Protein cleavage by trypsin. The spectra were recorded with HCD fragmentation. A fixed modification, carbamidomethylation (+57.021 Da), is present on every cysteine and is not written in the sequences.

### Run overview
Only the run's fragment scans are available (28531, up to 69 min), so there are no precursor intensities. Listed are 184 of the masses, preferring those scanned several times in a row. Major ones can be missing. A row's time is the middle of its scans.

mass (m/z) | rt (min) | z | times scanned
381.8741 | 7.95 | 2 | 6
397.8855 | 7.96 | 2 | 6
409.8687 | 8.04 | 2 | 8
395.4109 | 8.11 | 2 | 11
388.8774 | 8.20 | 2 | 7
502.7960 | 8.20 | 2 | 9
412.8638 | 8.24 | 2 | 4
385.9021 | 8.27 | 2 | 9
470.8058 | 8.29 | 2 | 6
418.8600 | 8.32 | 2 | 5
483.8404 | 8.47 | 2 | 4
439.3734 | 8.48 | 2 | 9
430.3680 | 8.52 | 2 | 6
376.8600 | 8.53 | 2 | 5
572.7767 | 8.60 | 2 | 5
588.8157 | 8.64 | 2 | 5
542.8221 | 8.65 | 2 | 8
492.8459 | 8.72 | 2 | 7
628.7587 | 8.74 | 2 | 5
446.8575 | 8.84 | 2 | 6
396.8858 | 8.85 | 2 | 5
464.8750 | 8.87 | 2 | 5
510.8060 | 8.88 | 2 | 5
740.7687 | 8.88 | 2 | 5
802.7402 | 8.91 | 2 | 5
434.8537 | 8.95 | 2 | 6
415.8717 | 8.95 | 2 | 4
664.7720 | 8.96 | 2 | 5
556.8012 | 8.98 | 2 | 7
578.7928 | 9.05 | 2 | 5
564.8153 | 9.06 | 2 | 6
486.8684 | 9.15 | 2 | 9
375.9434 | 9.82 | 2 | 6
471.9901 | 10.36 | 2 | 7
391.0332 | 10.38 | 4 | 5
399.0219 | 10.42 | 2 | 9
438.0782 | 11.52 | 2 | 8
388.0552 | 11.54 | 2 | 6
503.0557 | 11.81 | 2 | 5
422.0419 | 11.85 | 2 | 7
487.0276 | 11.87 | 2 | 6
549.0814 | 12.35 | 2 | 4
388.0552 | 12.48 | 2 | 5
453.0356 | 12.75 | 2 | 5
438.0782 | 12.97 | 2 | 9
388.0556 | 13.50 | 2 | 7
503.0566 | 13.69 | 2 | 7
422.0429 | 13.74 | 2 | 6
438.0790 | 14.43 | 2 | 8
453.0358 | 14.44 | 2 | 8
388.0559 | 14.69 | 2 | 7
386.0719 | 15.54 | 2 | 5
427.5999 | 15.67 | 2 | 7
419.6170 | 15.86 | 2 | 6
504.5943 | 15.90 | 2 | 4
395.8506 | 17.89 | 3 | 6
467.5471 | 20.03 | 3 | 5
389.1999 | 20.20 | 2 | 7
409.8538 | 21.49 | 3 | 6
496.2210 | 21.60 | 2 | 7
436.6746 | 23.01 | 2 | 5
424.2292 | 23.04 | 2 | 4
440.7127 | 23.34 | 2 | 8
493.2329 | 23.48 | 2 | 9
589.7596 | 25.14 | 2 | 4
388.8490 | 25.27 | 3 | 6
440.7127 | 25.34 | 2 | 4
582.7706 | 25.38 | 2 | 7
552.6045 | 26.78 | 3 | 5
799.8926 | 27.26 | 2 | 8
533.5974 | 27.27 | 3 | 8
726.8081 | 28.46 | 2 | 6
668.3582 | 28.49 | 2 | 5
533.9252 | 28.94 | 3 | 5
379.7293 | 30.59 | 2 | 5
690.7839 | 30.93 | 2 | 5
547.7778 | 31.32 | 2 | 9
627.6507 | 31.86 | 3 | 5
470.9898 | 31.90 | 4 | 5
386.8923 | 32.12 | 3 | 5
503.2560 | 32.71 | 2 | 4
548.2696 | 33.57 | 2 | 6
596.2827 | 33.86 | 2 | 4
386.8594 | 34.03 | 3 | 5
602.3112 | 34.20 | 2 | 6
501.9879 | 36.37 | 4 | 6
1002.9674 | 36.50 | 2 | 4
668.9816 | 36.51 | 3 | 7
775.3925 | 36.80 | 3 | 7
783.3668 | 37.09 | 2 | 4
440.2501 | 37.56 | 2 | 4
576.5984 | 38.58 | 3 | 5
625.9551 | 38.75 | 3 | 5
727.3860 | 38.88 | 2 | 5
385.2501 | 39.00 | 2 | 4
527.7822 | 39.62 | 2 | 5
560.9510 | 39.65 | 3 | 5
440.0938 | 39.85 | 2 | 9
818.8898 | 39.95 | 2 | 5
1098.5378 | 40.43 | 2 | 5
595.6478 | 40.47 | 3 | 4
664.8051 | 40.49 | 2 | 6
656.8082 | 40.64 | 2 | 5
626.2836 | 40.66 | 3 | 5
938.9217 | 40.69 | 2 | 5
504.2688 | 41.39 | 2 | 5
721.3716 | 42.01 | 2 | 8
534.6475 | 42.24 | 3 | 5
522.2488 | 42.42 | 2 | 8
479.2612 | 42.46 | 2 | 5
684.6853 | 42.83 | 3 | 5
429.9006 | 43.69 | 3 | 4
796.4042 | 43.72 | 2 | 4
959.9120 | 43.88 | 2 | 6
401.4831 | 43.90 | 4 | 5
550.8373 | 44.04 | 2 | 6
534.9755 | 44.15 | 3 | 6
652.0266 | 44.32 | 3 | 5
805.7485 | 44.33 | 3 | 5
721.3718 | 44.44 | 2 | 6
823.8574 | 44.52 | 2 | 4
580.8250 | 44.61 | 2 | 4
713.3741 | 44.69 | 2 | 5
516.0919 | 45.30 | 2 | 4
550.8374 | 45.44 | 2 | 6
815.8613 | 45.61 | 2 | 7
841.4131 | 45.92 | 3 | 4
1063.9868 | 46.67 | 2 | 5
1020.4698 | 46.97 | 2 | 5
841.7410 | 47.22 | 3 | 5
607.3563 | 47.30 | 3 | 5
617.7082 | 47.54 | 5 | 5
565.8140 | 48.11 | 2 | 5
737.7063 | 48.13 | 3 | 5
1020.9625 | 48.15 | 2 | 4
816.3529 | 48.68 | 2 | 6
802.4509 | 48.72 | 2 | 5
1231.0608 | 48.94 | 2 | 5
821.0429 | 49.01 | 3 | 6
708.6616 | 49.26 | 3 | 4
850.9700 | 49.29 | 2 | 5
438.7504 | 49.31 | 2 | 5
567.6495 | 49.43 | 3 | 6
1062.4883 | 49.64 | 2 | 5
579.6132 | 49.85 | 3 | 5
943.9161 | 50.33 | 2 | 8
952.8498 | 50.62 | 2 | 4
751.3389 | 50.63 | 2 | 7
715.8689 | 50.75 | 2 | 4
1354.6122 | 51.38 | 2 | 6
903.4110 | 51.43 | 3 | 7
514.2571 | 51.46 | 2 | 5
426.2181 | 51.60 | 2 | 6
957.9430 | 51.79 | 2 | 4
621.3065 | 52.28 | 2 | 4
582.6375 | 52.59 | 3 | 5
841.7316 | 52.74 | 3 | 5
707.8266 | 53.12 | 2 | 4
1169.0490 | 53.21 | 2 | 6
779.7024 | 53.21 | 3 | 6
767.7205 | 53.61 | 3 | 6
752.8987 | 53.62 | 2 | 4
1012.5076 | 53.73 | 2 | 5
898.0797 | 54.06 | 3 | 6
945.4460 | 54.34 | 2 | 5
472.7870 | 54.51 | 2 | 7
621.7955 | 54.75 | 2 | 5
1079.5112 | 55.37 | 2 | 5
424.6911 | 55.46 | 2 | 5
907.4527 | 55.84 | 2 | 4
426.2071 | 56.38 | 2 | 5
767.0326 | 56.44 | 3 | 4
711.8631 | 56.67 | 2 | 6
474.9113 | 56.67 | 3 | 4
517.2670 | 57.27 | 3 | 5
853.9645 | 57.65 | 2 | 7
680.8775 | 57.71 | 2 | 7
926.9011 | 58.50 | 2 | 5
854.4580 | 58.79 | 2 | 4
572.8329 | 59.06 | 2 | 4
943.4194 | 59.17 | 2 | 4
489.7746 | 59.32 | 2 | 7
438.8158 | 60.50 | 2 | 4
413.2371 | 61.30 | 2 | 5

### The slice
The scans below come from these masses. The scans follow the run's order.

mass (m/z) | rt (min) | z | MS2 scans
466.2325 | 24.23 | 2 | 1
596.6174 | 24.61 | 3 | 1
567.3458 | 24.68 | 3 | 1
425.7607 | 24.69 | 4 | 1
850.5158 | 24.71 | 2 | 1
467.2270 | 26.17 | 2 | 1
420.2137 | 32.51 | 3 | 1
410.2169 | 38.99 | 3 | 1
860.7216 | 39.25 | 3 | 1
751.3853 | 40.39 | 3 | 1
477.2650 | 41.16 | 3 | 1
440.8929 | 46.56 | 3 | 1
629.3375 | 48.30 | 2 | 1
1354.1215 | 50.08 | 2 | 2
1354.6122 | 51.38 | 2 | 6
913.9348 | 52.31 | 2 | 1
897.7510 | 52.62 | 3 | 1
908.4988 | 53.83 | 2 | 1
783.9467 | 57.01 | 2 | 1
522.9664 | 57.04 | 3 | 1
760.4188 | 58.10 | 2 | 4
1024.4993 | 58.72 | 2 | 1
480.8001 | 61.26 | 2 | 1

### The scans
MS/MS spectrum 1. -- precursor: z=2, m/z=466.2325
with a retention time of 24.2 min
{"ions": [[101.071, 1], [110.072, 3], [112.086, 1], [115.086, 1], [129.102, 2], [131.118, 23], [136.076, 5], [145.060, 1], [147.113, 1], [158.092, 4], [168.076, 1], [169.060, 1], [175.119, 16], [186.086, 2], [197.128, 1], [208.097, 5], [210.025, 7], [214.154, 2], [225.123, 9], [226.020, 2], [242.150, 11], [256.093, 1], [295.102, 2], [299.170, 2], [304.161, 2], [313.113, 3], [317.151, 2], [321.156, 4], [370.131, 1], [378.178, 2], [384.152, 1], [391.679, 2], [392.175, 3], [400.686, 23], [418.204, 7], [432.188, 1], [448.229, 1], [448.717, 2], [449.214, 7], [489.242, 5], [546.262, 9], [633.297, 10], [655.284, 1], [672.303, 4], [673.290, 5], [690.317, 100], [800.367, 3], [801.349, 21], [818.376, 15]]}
Candidate peptides:
* IQGSGANER	0.99
Assigned peaks: 101.071 [imm. Q], 112.086 [imm. R-NH3], 145.060 [internal GS], 158.092 [y1-NH3], 175.119 [y1], 186.086 [internal QG], 214.154 [a2], 225.123 [b2-NH3], 242.150 [b2], 299.170 [b3], 304.161 [y2], 317.151 [y6++], 400.686 [y8-H2O++], 418.204 [y3], 489.242 [y4], 546.262 [y5], 633.297 [y6], 672.303 [y7-H2O], 673.290 [y7-NH3], 690.317 [y7], 800.367 [y8-H2O], 801.349 [y8-NH3], 818.376 [y8]

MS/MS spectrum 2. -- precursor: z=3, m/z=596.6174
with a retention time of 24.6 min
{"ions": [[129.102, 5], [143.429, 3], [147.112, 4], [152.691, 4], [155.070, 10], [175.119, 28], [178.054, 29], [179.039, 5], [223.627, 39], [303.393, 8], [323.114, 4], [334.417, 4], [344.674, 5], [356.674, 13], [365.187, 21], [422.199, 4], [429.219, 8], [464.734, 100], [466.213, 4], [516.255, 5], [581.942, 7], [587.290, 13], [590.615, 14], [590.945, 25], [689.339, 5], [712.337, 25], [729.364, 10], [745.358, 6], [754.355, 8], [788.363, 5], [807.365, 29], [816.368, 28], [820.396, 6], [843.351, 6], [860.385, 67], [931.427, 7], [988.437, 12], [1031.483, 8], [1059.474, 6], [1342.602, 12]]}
Candidate peptides:
* RGGSASATGDAGAPADRDR	0.99
Assigned peaks: 175.119 [y1], 223.627 [y3++], 344.674 [b8++], 356.674 [y6-NH3++], 365.187 [y6++], 429.219 [b5], 464.734 [y9++], 466.213 [b11++], 516.255 [b6], 587.290 [b7], 590.615 [prec-H2O+++], 590.945 [prec-NH3+++], 712.337 [y6-NH3], 729.364 [y6], 745.358 [b9], 807.365 [b18++], 816.368 [y18++], 843.351 [b10-NH3], 860.385 [b10], 931.427 [b11], 988.437 [b12], 1031.483 [a13], 1059.474 [b13], 1342.602 [b16]

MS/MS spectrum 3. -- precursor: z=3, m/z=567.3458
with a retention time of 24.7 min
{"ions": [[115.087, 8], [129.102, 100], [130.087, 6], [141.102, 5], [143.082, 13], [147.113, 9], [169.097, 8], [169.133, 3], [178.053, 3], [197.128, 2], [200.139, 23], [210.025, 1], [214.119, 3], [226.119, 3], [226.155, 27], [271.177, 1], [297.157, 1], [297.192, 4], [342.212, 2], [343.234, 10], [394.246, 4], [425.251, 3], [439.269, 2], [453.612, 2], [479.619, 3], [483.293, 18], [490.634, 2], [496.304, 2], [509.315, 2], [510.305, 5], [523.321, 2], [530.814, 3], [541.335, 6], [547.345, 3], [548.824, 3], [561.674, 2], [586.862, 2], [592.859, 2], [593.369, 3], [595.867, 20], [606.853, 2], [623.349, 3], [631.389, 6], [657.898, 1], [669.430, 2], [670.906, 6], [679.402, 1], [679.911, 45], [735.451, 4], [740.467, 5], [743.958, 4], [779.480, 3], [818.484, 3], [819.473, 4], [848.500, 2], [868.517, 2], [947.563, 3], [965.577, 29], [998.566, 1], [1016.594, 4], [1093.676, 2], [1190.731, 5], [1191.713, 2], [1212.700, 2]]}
Candidate peptides:
* AAAKPAPKPQAKPTPVK	0.99
Assigned peaks: 115.087 [a2], 129.102 [y1-H2O], 130.087 [y1-NH3], 141.102 [internal PA-CO], 143.082 [b2], 147.113 [y1], 169.097 [internal PA], 169.133 [internal PV-CO], 197.128 [internal PV], 200.139 [internal AK], 214.119 [b3], 226.119 [internal PQ], 226.155 [internal KP], 271.177 [internal AAK], 297.157 [internal PQA], 297.192 [internal AKP], 342.212 [b4], 343.234 [y3], 394.246 [internal KPAP], 425.251 [internal KPQA], 439.269 [b5], 483.293 [y9++], 510.305 [b6], 523.321 [y5-H2O], 541.335 [y5], 547.345 [y10++], 561.674 [prec-NH3+++], 586.862 [y11-H2O++], 595.867 [y11++], 623.349 [internal PQAKPT], 631.389 [y12++], 669.430 [y6], 670.906 [y13-H2O++], 679.402 [b14++], 679.911 [y13++], 735.451 [b8], 740.467 [y7], 743.958 [y14++], 779.480 [y15++], 947.563 [y9-H2O], 965.577 [y9], 1093.676 [y10], 1190.731 [y11]

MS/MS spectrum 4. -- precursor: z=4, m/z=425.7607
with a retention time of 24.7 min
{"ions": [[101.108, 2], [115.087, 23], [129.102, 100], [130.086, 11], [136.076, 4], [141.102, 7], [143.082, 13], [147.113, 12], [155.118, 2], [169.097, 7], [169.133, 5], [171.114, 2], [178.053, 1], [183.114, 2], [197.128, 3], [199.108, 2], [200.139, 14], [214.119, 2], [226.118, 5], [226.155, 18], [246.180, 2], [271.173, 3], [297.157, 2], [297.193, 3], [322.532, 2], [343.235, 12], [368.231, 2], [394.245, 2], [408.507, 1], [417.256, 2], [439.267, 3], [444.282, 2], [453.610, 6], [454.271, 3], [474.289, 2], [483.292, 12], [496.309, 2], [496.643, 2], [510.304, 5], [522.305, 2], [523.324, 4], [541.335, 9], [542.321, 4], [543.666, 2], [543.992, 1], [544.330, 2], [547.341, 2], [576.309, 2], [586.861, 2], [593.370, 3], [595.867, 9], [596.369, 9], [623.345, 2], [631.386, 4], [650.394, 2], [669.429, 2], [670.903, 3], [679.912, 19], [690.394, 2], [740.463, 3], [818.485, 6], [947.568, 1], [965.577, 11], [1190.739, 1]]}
Same neutral mass as scan 3, at another charge and at about the same time. Recurring here: scan 3's y6, y7, y9, y9++, y10++, y11++, y12++ and y13++.
Candidate peptides:
* AAAKPAPKPQAKPTPVK	0.99
Assigned peaks: 101.108 [imm. K], 115.087 [a2], 129.102 [y1-H2O], 130.086 [y1-NH3], 141.102 [internal PA-CO], 143.082 [b2], 147.113 [y1], 169.097 [internal PA], 169.133 [internal PV-CO], 171.114 [internal PT-CO], 197.128 [internal PV], 199.108 [internal PT], 200.139 [internal AK], 214.119 [b3], 226.118 [internal PQ], 226.155 [internal KP], 246.180 [y2], 271.173 [y5++], 297.157 [internal PQA], 297.193 [internal AKP], 322.532 [y9+++], 343.235 [y3], 368.231 [b8++], 394.245 [internal KPAP], 439.267 [b5], 444.282 [y4], 453.610 [y13+++], 474.289 [y9-H2O++], 483.292 [y9++], 496.309 [y14+++], 496.643 [y14+++ iso1], 510.304 [b6], 522.305 [internal PKPQA], 523.324 [y5-H2O], 541.335 [y5], 543.666 [y16+++], 547.341 [y10++], 586.861 [y11-H2O++], 595.867 [y11++], 596.369 [y11++ iso1], 631.386 [y12++], 669.429 [y6], 670.903 [y13-H2O++], 679.912 [y13++], 740.463 [y7], 947.568 [y9-H2O], 965.577 [y9]

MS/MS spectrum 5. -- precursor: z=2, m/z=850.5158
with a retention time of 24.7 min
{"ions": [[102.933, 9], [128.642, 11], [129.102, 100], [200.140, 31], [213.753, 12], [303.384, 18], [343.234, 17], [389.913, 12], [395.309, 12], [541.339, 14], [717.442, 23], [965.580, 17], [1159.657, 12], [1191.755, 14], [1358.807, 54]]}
The same neutral mass as scan 3, in a different charge state and at about the same time. The peaks in common include that scan's y3, y5 and y9.
Candidate peptides:
* AAAKPAPKPQAKPTPVK	0.90
Assigned peaks: 129.102 [y1-H2O], 343.234 [y3], 541.339 [y5], 717.442 [b8-H2O], 965.580 [y9], 1358.807 [y13]

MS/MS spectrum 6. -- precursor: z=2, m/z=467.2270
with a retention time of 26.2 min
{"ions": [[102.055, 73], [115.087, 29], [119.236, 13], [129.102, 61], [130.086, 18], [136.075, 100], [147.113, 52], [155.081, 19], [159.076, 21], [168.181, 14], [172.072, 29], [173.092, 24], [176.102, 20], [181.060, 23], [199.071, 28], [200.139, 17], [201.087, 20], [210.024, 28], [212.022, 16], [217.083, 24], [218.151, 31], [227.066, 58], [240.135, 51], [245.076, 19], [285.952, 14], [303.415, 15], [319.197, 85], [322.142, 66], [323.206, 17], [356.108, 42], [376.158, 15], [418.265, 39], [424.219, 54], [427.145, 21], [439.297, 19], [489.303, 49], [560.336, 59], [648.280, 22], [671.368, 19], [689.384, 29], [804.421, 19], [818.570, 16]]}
Candidate peptides:
* EDEAAVTAK	0.90
Assigned peaks: 102.055 [a1], 129.102 [y1-H2O], 130.086 [y1-NH3], 147.113 [y1], 155.081 [internal TA-H2O], 173.092 [internal TA], 200.139 [y2-H2O], 201.087 [internal EA], 217.083 [a2], 218.151 [y2], 227.066 [b2-H2O], 245.076 [b2], 319.197 [y3], 356.108 [b3-H2O], 418.265 [y4], 427.145 [b4-H2O], 489.303 [y5], 560.336 [y6], 671.368 [y7-H2O], 689.384 [y7], 804.421 [y8]

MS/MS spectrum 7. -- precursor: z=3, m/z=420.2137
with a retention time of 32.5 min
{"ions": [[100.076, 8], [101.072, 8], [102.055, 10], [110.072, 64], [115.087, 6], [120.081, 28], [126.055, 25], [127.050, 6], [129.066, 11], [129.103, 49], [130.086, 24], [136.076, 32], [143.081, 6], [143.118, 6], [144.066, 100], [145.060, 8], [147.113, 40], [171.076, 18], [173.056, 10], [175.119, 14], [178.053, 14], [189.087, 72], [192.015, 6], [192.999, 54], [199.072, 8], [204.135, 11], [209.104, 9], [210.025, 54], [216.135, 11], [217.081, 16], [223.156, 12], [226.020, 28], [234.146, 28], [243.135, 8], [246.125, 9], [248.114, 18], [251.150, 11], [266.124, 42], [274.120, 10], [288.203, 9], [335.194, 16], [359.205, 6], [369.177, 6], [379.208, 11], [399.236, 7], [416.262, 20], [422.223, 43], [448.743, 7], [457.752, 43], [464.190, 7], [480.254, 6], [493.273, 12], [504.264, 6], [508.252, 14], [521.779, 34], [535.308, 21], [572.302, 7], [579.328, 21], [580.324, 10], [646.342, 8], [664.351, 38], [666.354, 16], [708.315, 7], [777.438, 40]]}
Candidate peptides:
* DTGAHIEISTSK	0.99
Assigned peaks: 101.072 [internal GA-CO], 102.055 [imm. E], 110.072 [imm. H], 129.066 [internal GA], 129.103 [y1-H2O], 130.086 [y1-NH3], 147.113 [y1], 189.087 [a2], 199.072 [b2-H2O], 209.104 [internal AH], 216.135 [y2-H2O], 217.081 [b2], 223.156 [internal HI-CO], 234.146 [y2], 243.135 [internal IE], 251.150 [internal HI], 266.124 [internal GAH], 335.194 [y3], 379.208 [internal GAHI], 422.223 [y4], 448.743 [y8-H2O++], 457.752 [y8++], 464.190 [b5-H2O], 493.273 [y9++], 521.779 [y10++], 535.308 [y5], 572.302 [y11++], 646.342 [y6-H2O], 664.351 [y6], 777.438 [y7]

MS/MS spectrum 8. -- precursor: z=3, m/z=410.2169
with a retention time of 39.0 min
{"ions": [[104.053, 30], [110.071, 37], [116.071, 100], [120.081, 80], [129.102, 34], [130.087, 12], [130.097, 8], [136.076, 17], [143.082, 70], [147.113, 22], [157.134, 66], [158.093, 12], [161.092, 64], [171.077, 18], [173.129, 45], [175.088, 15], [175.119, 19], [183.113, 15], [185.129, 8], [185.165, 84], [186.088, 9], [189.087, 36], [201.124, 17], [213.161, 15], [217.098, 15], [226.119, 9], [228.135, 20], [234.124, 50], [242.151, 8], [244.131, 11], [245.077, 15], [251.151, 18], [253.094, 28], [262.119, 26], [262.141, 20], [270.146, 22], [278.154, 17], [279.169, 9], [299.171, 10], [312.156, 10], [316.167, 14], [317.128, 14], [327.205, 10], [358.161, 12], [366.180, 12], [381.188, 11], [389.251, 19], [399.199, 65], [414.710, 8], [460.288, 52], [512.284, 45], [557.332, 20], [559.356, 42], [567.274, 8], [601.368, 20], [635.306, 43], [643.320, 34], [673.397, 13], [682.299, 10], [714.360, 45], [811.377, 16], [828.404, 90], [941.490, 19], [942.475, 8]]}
Candidate peptides:
* STVINAMLHDK	0.99
Assigned peaks: 104.053 [imm. M], 110.071 [imm. H], 129.102 [y1-H2O], 130.087 [y1-NH3], 147.113 [y1], 161.092 [a2], 171.077 [b2-H2O], 189.087 [b2], 244.131 [y2-H2O], 262.141 [y2], 270.146 [b3-H2O], 299.171 [internal INA], 316.167 [internal AML], 317.128 [internal NAM], 327.205 [internal VIN], 366.180 [internal LHD], 381.188 [y3-H2O], 399.199 [y3], 414.710 [y7++], 512.284 [y4], 643.320 [y5], 714.360 [y6], 811.377 [y7-NH3], 828.404 [y7], 941.490 [y8]

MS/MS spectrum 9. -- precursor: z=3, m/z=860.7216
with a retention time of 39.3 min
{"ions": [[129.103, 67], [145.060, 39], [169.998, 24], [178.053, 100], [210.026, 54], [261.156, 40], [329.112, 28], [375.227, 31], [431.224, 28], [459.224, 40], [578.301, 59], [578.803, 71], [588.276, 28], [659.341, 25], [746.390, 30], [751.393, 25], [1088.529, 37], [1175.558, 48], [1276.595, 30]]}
Candidate peptides:
* SGSNLEDTGQNNSTSNDLSFHVEK	0.90
Assigned peaks: 129.103 [y1-H2O], 145.060 [b2], 329.112 [b4-NH3], 375.227 [y3], 431.224 [a5], 459.224 [b5], 588.276 [y10++], 659.341 [y5], 746.390 [y6], 1088.529 [y9], 1175.558 [y10], 1276.595 [y11]

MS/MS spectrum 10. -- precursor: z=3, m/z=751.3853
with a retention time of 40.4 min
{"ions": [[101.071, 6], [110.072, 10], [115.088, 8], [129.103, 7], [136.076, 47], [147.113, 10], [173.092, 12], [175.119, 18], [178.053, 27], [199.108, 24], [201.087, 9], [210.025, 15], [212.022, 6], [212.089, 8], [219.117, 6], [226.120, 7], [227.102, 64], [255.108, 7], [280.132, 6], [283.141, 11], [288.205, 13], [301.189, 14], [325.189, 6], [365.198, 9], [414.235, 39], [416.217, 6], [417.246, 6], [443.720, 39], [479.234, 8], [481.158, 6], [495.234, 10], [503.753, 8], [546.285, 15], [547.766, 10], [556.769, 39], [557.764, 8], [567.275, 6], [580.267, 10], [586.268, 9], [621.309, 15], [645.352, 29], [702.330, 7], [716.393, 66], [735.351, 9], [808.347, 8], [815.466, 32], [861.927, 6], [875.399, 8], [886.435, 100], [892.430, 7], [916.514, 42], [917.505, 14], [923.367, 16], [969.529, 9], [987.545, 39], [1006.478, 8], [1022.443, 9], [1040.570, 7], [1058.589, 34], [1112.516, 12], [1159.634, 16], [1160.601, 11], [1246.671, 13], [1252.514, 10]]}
Candidate peptides:
* NLHNAANRN(+0.98)STAATVAVEELR	0.75
* NLHNAAN(+0.98)RNSTAATVAVEELR	0.10
Assigned peaks under the best match: 110.072 [imm. H], 175.119 [y1], 288.205 [y2], 365.198 [b3], 417.246 [y3], 479.234 [b4], 495.234 [b9-NH3++], 503.753 [b9++], 546.285 [y4], 621.309 [b6], 645.352 [y5], 716.393 [y6], 735.351 [b7], 815.466 [y7], 916.514 [y8], 969.529 [y9-H2O], 987.545 [y9], 1006.478 [b9], 1040.570 [y10-H2O], 1058.589 [y10], 1159.634 [y11], 1246.671 [y12]

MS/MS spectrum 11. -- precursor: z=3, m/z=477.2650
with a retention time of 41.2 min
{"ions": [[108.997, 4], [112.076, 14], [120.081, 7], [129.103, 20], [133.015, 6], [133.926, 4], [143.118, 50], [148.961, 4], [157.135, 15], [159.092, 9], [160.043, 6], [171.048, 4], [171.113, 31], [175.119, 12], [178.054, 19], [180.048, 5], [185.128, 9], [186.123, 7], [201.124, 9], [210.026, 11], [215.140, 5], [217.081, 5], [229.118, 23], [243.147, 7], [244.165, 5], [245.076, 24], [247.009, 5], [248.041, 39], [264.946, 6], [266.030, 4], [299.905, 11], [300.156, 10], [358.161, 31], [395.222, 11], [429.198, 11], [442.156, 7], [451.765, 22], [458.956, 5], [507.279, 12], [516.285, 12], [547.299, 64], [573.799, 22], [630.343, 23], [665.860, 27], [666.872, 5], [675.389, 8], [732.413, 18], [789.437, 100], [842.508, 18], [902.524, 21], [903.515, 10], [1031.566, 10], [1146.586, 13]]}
Candidate peptides:
* VALDEIGGKPFQR	0.99
Assigned peaks: 120.081 [imm. F], 143.118 [a2], 157.135 [internal AL-CO], 171.113 [b2], 175.119 [y1], 185.128 [internal AL], 186.123 [internal GK], 201.124 [internal LD-CO], 217.081 [internal DE-CO], 229.118 [internal LD], 243.147 [internal GGK], 245.076 [internal DE], 300.156 [internal ALD], 358.161 [internal LDE], 395.222 [y7++], 429.198 [internal ALDE], 451.765 [y8++], 507.279 [y9-H2O++], 516.285 [y9++], 547.299 [y4], 573.799 [y10++], 630.343 [y11++], 665.860 [y12++], 675.389 [y5], 732.413 [y6], 789.437 [y7], 902.524 [y8], 1031.566 [y9], 1146.586 [y10]

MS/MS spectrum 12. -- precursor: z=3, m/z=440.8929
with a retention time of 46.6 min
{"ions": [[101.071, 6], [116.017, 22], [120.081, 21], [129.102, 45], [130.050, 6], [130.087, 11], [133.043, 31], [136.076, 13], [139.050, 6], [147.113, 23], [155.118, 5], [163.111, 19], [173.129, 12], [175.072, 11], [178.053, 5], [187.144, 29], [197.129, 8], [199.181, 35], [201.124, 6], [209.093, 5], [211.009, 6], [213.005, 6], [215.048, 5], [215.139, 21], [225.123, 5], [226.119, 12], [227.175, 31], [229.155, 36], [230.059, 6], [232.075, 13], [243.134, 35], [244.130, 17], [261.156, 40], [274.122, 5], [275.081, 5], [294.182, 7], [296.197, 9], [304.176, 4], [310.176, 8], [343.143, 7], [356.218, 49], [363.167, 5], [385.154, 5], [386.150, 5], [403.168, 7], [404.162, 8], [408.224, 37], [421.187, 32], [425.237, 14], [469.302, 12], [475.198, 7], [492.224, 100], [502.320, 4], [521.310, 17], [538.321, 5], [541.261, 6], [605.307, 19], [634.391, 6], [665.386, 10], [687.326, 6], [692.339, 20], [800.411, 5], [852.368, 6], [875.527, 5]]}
Candidate peptides:
* ILELCSIACNK	0.99
Assigned peaks: 129.102 [y1-H2O], 130.087 [y1-NH3], 133.043 [imm. C(cam)], 147.113 [y1], 173.129 [internal SI-CO], 199.181 [a2], 201.124 [internal SI], 215.139 [internal LE-CO], 225.123 [internal LE-H2O], 227.175 [b2], 232.075 [internal AC], 243.134 [internal LE], 244.130 [y2-NH3], 261.156 [y2], 274.122 [internal LC], 275.081 [internal CN], 356.218 [b3], 404.162 [y3-NH3], 421.187 [y3], 469.302 [b4], 475.198 [y4-NH3], 492.224 [y4], 605.307 [y5], 692.339 [y6], 852.368 [y7]
Likely also present: DSDKLQLIGGFK, 3+, precursor 440.91. Ions: 294.182 [y2], 408.224 [y4], 521.310 [y5], 634.391 [y6], 687.326 [b6], 800.411 [b7]

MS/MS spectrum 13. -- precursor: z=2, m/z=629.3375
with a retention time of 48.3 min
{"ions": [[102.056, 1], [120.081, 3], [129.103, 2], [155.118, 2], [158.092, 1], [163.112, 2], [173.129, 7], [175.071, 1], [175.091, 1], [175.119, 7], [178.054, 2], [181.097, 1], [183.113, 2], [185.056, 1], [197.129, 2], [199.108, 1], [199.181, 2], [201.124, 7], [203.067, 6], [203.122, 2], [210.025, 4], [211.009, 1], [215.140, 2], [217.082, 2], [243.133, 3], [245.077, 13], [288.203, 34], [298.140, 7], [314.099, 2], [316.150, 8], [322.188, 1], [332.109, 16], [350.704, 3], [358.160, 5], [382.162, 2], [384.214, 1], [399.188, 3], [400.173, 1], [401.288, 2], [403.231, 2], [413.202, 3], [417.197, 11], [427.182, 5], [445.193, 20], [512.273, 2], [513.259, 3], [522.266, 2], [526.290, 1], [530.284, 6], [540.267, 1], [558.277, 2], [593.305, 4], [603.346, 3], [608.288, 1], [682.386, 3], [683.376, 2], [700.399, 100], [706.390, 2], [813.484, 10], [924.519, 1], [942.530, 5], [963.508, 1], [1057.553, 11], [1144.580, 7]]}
Candidate peptides:
* LSDEIPTVDLR	0.99
Assigned peaks: 102.056 [imm. E], 158.092 [y1-NH3], 173.129 [a2], 175.071 [internal SD-CO], 175.119 [y1], 181.097 [internal PT-H2O], 183.113 [b2-H2O], 185.056 [internal SD-H2O], 199.108 [internal PT], 201.124 [b2], 203.067 [internal SD], 215.140 [internal EI-CO], 217.082 [internal DE-CO], 243.133 [internal EI], 245.077 [internal DE], 288.203 [y2], 298.140 [b3-H2O], 314.099 [internal SDE-H2O], 316.150 [b3], 332.109 [internal SDE], 350.704 [y6++], 358.160 [internal DEI], 403.231 [y3], 413.202 [internal PTVD], 417.197 [a4], 427.182 [b4-H2O], 445.193 [b4], 526.290 [internal PTVDL], 530.284 [a5], 540.267 [b5-H2O], 558.277 [b5], 603.346 [y5], 682.386 [y6-H2O], 683.376 [y6-NH3], 700.399 [y6], 813.484 [y7], 924.519 [y8-H2O], 942.530 [y8], 1057.553 [y9], 1144.580 [y10]

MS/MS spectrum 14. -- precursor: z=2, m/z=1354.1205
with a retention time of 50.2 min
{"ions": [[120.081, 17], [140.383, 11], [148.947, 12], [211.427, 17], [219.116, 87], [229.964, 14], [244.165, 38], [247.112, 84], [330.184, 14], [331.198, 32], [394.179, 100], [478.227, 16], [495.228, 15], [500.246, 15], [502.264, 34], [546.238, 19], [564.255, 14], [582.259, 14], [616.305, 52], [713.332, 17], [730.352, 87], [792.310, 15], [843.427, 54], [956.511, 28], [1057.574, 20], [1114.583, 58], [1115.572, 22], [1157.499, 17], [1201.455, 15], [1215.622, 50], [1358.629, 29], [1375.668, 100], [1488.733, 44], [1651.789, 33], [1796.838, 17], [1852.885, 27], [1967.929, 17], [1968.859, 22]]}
Candidate peptides:
* M(+15.99)VFTSSADGGSYICTGTLLNNGNSPK	0.99
Assigned peaks: 120.081 [imm. F], 219.116 [a2], 244.165 [y2], 247.112 [b2], 330.184 [b3-CH4SO], 331.198 [y3], 394.179 [b3], 495.228 [b4], 502.264 [y5], 564.255 [b5-H2O], 582.259 [b5], 616.305 [y6], 713.332 [y7-NH3], 730.352 [y7], 843.427 [y8], 956.511 [y9], 1057.574 [y10], 1114.583 [y11], 1215.622 [y12], 1358.629 [y13-NH3], 1375.668 [y13], 1488.733 [y14], 1651.789 [y15], 1852.885 [y18], 1967.929 [y19]

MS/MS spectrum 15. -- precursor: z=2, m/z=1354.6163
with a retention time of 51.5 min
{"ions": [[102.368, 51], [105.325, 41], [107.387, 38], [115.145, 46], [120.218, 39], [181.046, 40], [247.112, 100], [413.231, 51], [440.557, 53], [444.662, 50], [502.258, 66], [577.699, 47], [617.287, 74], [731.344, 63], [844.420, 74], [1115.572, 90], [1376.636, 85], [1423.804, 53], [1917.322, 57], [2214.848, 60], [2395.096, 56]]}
Against scan 14, this peptide measures about 0.99 Da heavier. Shared peaks include that scan's b2 and y5. Shifted by that mass: scan 14's y6 to 617.287, y7 to 731.344, y8 to 844.420, y11 to 1115.572, y13 to 1376.636.
Candidate peptides:
* M(+15.99)VFTSSADGGSYICTGTLLNN(+0.98)GNSPK	0.90
Assigned peaks: 247.112 [b2], 502.258 [y5], 617.287 [y6], 731.344 [y7], 844.420 [y8], 1115.572 [y11], 1376.636 [y13]

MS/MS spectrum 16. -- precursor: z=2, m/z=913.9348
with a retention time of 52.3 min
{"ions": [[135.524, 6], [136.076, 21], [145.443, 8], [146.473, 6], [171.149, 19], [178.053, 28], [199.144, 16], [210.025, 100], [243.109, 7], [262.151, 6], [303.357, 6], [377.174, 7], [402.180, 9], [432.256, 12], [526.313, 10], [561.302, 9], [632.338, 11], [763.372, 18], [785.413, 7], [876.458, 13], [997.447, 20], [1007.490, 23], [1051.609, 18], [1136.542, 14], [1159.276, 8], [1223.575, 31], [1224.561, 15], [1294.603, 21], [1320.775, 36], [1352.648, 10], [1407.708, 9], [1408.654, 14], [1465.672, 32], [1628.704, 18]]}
Candidate peptides:
* VVYGGGASEMLMAEAVSR	0.90
Assigned peaks: 136.076 [imm. Y], 171.149 [a2], 199.144 [b2], 243.109 [internal GGGA], 262.151 [y2], 432.256 [y4], 561.302 [y5], 632.338 [y6], 763.372 [y7], 876.458 [y8], 1007.490 [y9], 1136.542 [y10], 1223.575 [y11], 1294.603 [y12], 1408.654 [y14], 1465.672 [y15]

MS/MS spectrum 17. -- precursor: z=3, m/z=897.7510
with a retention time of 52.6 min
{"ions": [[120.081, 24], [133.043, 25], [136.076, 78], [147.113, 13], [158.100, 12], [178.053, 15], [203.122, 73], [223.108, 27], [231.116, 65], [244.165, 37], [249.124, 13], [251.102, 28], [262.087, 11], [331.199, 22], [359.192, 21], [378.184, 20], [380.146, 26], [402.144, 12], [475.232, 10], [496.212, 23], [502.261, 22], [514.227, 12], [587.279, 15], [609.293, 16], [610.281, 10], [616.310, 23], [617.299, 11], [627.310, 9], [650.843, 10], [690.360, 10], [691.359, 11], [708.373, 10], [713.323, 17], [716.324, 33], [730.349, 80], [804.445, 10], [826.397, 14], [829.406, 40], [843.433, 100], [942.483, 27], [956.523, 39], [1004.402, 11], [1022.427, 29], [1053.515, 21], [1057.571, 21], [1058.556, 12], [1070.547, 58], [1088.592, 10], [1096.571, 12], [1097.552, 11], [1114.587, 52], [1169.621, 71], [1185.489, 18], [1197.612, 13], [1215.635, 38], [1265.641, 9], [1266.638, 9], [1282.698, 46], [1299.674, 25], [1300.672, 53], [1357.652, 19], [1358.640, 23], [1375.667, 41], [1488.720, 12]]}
Compared with scan 14, this peptide measures about 16.00 Da lighter. Recurring here: that scan's y6, y7, y8, y9, y10, y11, y12 and y13. Shifted by that mass: scan 14's b2 to 231.116, b3 to 378.184.
Candidate peptides:
* MVFTSSADGGSYICTGTLLNNGNSPK	0.99
Assigned peaks: 120.081 [imm. F], 133.043 [imm. C(cam)], 136.076 [imm. Y], 147.113 [y1], 203.122 [a2], 223.108 [internal SY-CO], 231.116 [b2], 244.165 [y2], 249.124 [internal FT], 251.102 [internal SY], 262.087 [internal CT], 331.199 [y3], 378.184 [b3], 502.261 [y5], 616.310 [y6], 713.323 [y7-NH3], 730.349 [y7], 826.397 [y15++], 843.433 [y8], 956.523 [y9], 1022.427 [b11-H2O], 1057.571 [y10], 1096.571 [y11-H2O], 1097.552 [y11-NH3], 1114.587 [y11], 1185.489 [b12-H2O], 1197.612 [y12-H2O], 1215.635 [y12], 1357.652 [y13-H2O], 1358.640 [y13-NH3], 1375.667 [y13]

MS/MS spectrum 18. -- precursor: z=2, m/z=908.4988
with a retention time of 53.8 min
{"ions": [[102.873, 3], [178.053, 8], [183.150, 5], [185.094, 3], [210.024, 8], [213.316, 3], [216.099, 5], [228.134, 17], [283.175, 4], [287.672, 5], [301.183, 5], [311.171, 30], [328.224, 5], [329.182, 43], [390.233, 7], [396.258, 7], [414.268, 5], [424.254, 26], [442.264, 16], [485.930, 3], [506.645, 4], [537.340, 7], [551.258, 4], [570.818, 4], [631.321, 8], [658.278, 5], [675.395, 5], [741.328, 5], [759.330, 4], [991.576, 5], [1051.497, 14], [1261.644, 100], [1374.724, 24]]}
Candidate peptides:
* LNTILPLSCEATISGVK	0.90
Assigned peaks: 216.099 [internal NT], 228.134 [b2], 301.183 [a3], 311.171 [b3-H2O], 328.224 [internal TIL], 329.182 [b3], 390.233 [y4], 414.268 [a4], 424.254 [b4-H2O], 442.264 [b4], 537.340 [b5-H2O], 631.321 [y12++], 675.395 [y7], 1051.497 [y10], 1261.644 [y12], 1374.724 [y13]

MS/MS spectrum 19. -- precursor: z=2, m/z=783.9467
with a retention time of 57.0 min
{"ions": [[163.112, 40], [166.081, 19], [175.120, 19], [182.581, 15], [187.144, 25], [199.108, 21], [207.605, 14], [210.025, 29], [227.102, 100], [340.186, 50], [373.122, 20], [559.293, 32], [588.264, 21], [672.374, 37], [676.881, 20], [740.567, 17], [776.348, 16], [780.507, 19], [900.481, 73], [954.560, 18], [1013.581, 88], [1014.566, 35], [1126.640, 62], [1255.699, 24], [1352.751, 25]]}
Candidate peptides:
* ITPEIIDLIQQQR	0.99
Assigned peaks: 175.120 [y1], 187.144 [a2], 199.108 [internal TP], 227.102 [internal PE], 340.186 [internal PEI], 559.293 [y4], 672.374 [y5], 676.881 [y11++], 900.481 [y7], 1013.581 [y8], 1126.640 [y9], 1255.699 [y10], 1352.751 [y11]

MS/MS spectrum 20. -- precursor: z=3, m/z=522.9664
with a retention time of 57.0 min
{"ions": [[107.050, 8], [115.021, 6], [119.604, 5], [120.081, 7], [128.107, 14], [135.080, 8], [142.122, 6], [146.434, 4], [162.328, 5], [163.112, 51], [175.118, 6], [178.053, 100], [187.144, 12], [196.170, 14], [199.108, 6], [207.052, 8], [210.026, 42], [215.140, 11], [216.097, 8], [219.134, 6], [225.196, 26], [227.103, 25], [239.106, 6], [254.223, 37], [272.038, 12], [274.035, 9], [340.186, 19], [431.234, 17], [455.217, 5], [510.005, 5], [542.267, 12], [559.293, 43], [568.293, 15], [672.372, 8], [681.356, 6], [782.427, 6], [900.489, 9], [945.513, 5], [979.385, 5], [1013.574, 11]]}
The same neutral mass as scan 19, in a different charge state and at about the same time. The peaks in common include scan 19's y1, y4, y5, y7 and y8.
Candidate peptides:
* ITPEIIDLIQQQR	0.99
Assigned peaks: 175.118 [y1], 187.144 [a2], 215.140 [b2], 340.186 [internal PEI], 431.234 [y3], 542.267 [y4-NH3], 559.293 [y4], 568.293 [internal PEIID], 672.372 [y5], 782.427 [b7], 900.489 [y7], 1013.574 [y8]

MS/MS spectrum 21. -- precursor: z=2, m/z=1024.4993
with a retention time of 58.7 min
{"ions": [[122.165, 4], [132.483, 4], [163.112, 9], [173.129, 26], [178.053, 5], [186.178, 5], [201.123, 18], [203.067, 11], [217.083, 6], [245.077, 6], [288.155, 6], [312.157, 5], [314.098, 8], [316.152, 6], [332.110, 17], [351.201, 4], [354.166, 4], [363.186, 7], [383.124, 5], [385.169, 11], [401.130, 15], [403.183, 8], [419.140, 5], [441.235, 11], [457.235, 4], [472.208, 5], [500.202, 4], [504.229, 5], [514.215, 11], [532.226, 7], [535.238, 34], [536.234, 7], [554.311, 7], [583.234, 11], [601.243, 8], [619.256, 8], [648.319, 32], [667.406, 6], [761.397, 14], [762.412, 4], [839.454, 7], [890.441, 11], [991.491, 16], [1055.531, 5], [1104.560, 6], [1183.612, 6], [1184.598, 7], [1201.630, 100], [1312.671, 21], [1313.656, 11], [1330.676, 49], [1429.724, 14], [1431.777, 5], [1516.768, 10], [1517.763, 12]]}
Candidate peptides:
* SLSDESVEPLTEILGDSEK	0.99
Assigned peaks: 173.129 [a2], 201.123 [b2], 203.067 [internal SD], 217.083 [internal ES], 245.077 [internal DE], 288.155 [b3], 314.098 [internal SDE-H2O], 332.110 [internal SDE], 363.186 [y3], 385.169 [b4-H2O], 403.183 [b4], 419.140 [internal SDES], 441.235 [internal EPLT], 504.229 [a5], 514.215 [b5-H2O], 532.226 [b5], 535.238 [y5], 601.243 [b6-H2O], 619.256 [b6], 648.319 [y6], 761.397 [y7], 890.441 [y8], 991.491 [y9], 1104.560 [y10], 1183.612 [y11-H2O], 1184.598 [y11-NH3], 1201.630 [y11], 1312.671 [y12-H2O], 1313.656 [y12-NH3], 1330.676 [y12], 1429.724 [y13], 1516.768 [y14], 1517.763 [y14 iso1]

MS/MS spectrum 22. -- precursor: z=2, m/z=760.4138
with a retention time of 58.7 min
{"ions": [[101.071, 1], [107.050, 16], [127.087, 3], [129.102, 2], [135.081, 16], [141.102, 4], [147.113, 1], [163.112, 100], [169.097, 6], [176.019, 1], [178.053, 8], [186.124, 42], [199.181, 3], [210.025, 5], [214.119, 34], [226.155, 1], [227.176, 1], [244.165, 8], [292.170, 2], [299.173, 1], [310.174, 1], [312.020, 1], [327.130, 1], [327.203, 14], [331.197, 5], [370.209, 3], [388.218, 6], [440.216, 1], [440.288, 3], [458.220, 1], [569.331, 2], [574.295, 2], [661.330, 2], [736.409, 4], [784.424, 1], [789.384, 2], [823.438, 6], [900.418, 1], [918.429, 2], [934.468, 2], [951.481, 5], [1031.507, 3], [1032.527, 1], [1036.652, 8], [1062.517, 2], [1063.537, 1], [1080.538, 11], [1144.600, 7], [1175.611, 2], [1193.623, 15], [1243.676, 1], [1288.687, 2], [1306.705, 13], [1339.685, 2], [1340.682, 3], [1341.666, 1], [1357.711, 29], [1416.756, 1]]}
Candidate peptides: no confident match

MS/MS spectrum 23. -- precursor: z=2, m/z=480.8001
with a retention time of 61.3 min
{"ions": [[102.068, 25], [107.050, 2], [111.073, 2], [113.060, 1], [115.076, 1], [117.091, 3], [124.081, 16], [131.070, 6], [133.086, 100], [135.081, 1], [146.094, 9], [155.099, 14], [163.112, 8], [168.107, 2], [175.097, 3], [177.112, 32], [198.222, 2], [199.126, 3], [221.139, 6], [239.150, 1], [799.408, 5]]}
Candidate peptides: not identified

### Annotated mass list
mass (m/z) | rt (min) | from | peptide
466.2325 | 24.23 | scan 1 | IQGSGANER
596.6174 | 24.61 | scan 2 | RGGSASATGDAGAPADRDR
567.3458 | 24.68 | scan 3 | AAAKPAPKPQAKPTPVK
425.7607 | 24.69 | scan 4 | AAAKPAPKPQAKPTPVK
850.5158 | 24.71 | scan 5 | AAAKPAPKPQAKPTPVK
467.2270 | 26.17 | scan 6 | EDEAAVTAK
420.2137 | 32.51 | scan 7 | DTGAHIEISTSK
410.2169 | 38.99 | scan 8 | STVINAMLHDK
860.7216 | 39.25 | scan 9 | SGSNLEDTGQNNSTSNDLSFHVEK
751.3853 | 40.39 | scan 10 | NLHNAANRN(+0.98)STAATVAVEELR (uncertain)
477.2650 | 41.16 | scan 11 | VALDEIGGKPFQR
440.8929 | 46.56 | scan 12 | ILELCSIACNK
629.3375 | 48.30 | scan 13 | LSDEIPTVDLR
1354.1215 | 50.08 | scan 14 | M(+15.99)VFTSSADGGSYICTGTLLNNGNSPK
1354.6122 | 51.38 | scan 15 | M(+15.99)VFTSSADGGSYICTGTLLNN(+0.98)GNSPK
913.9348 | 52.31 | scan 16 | VVYGGGASEMLMAEAVSR
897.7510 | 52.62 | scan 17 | MVFTSSADGGSYICTGTLLNNGNSPK
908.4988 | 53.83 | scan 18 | LNTILPLSCEATISGVK
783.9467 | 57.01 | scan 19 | ITPEIIDLIQQQR
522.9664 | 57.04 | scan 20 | ITPEIIDLIQQQR
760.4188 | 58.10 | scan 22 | no label
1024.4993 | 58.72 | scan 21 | SLSDESVEPLTEILGDSEK
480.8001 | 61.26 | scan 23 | no label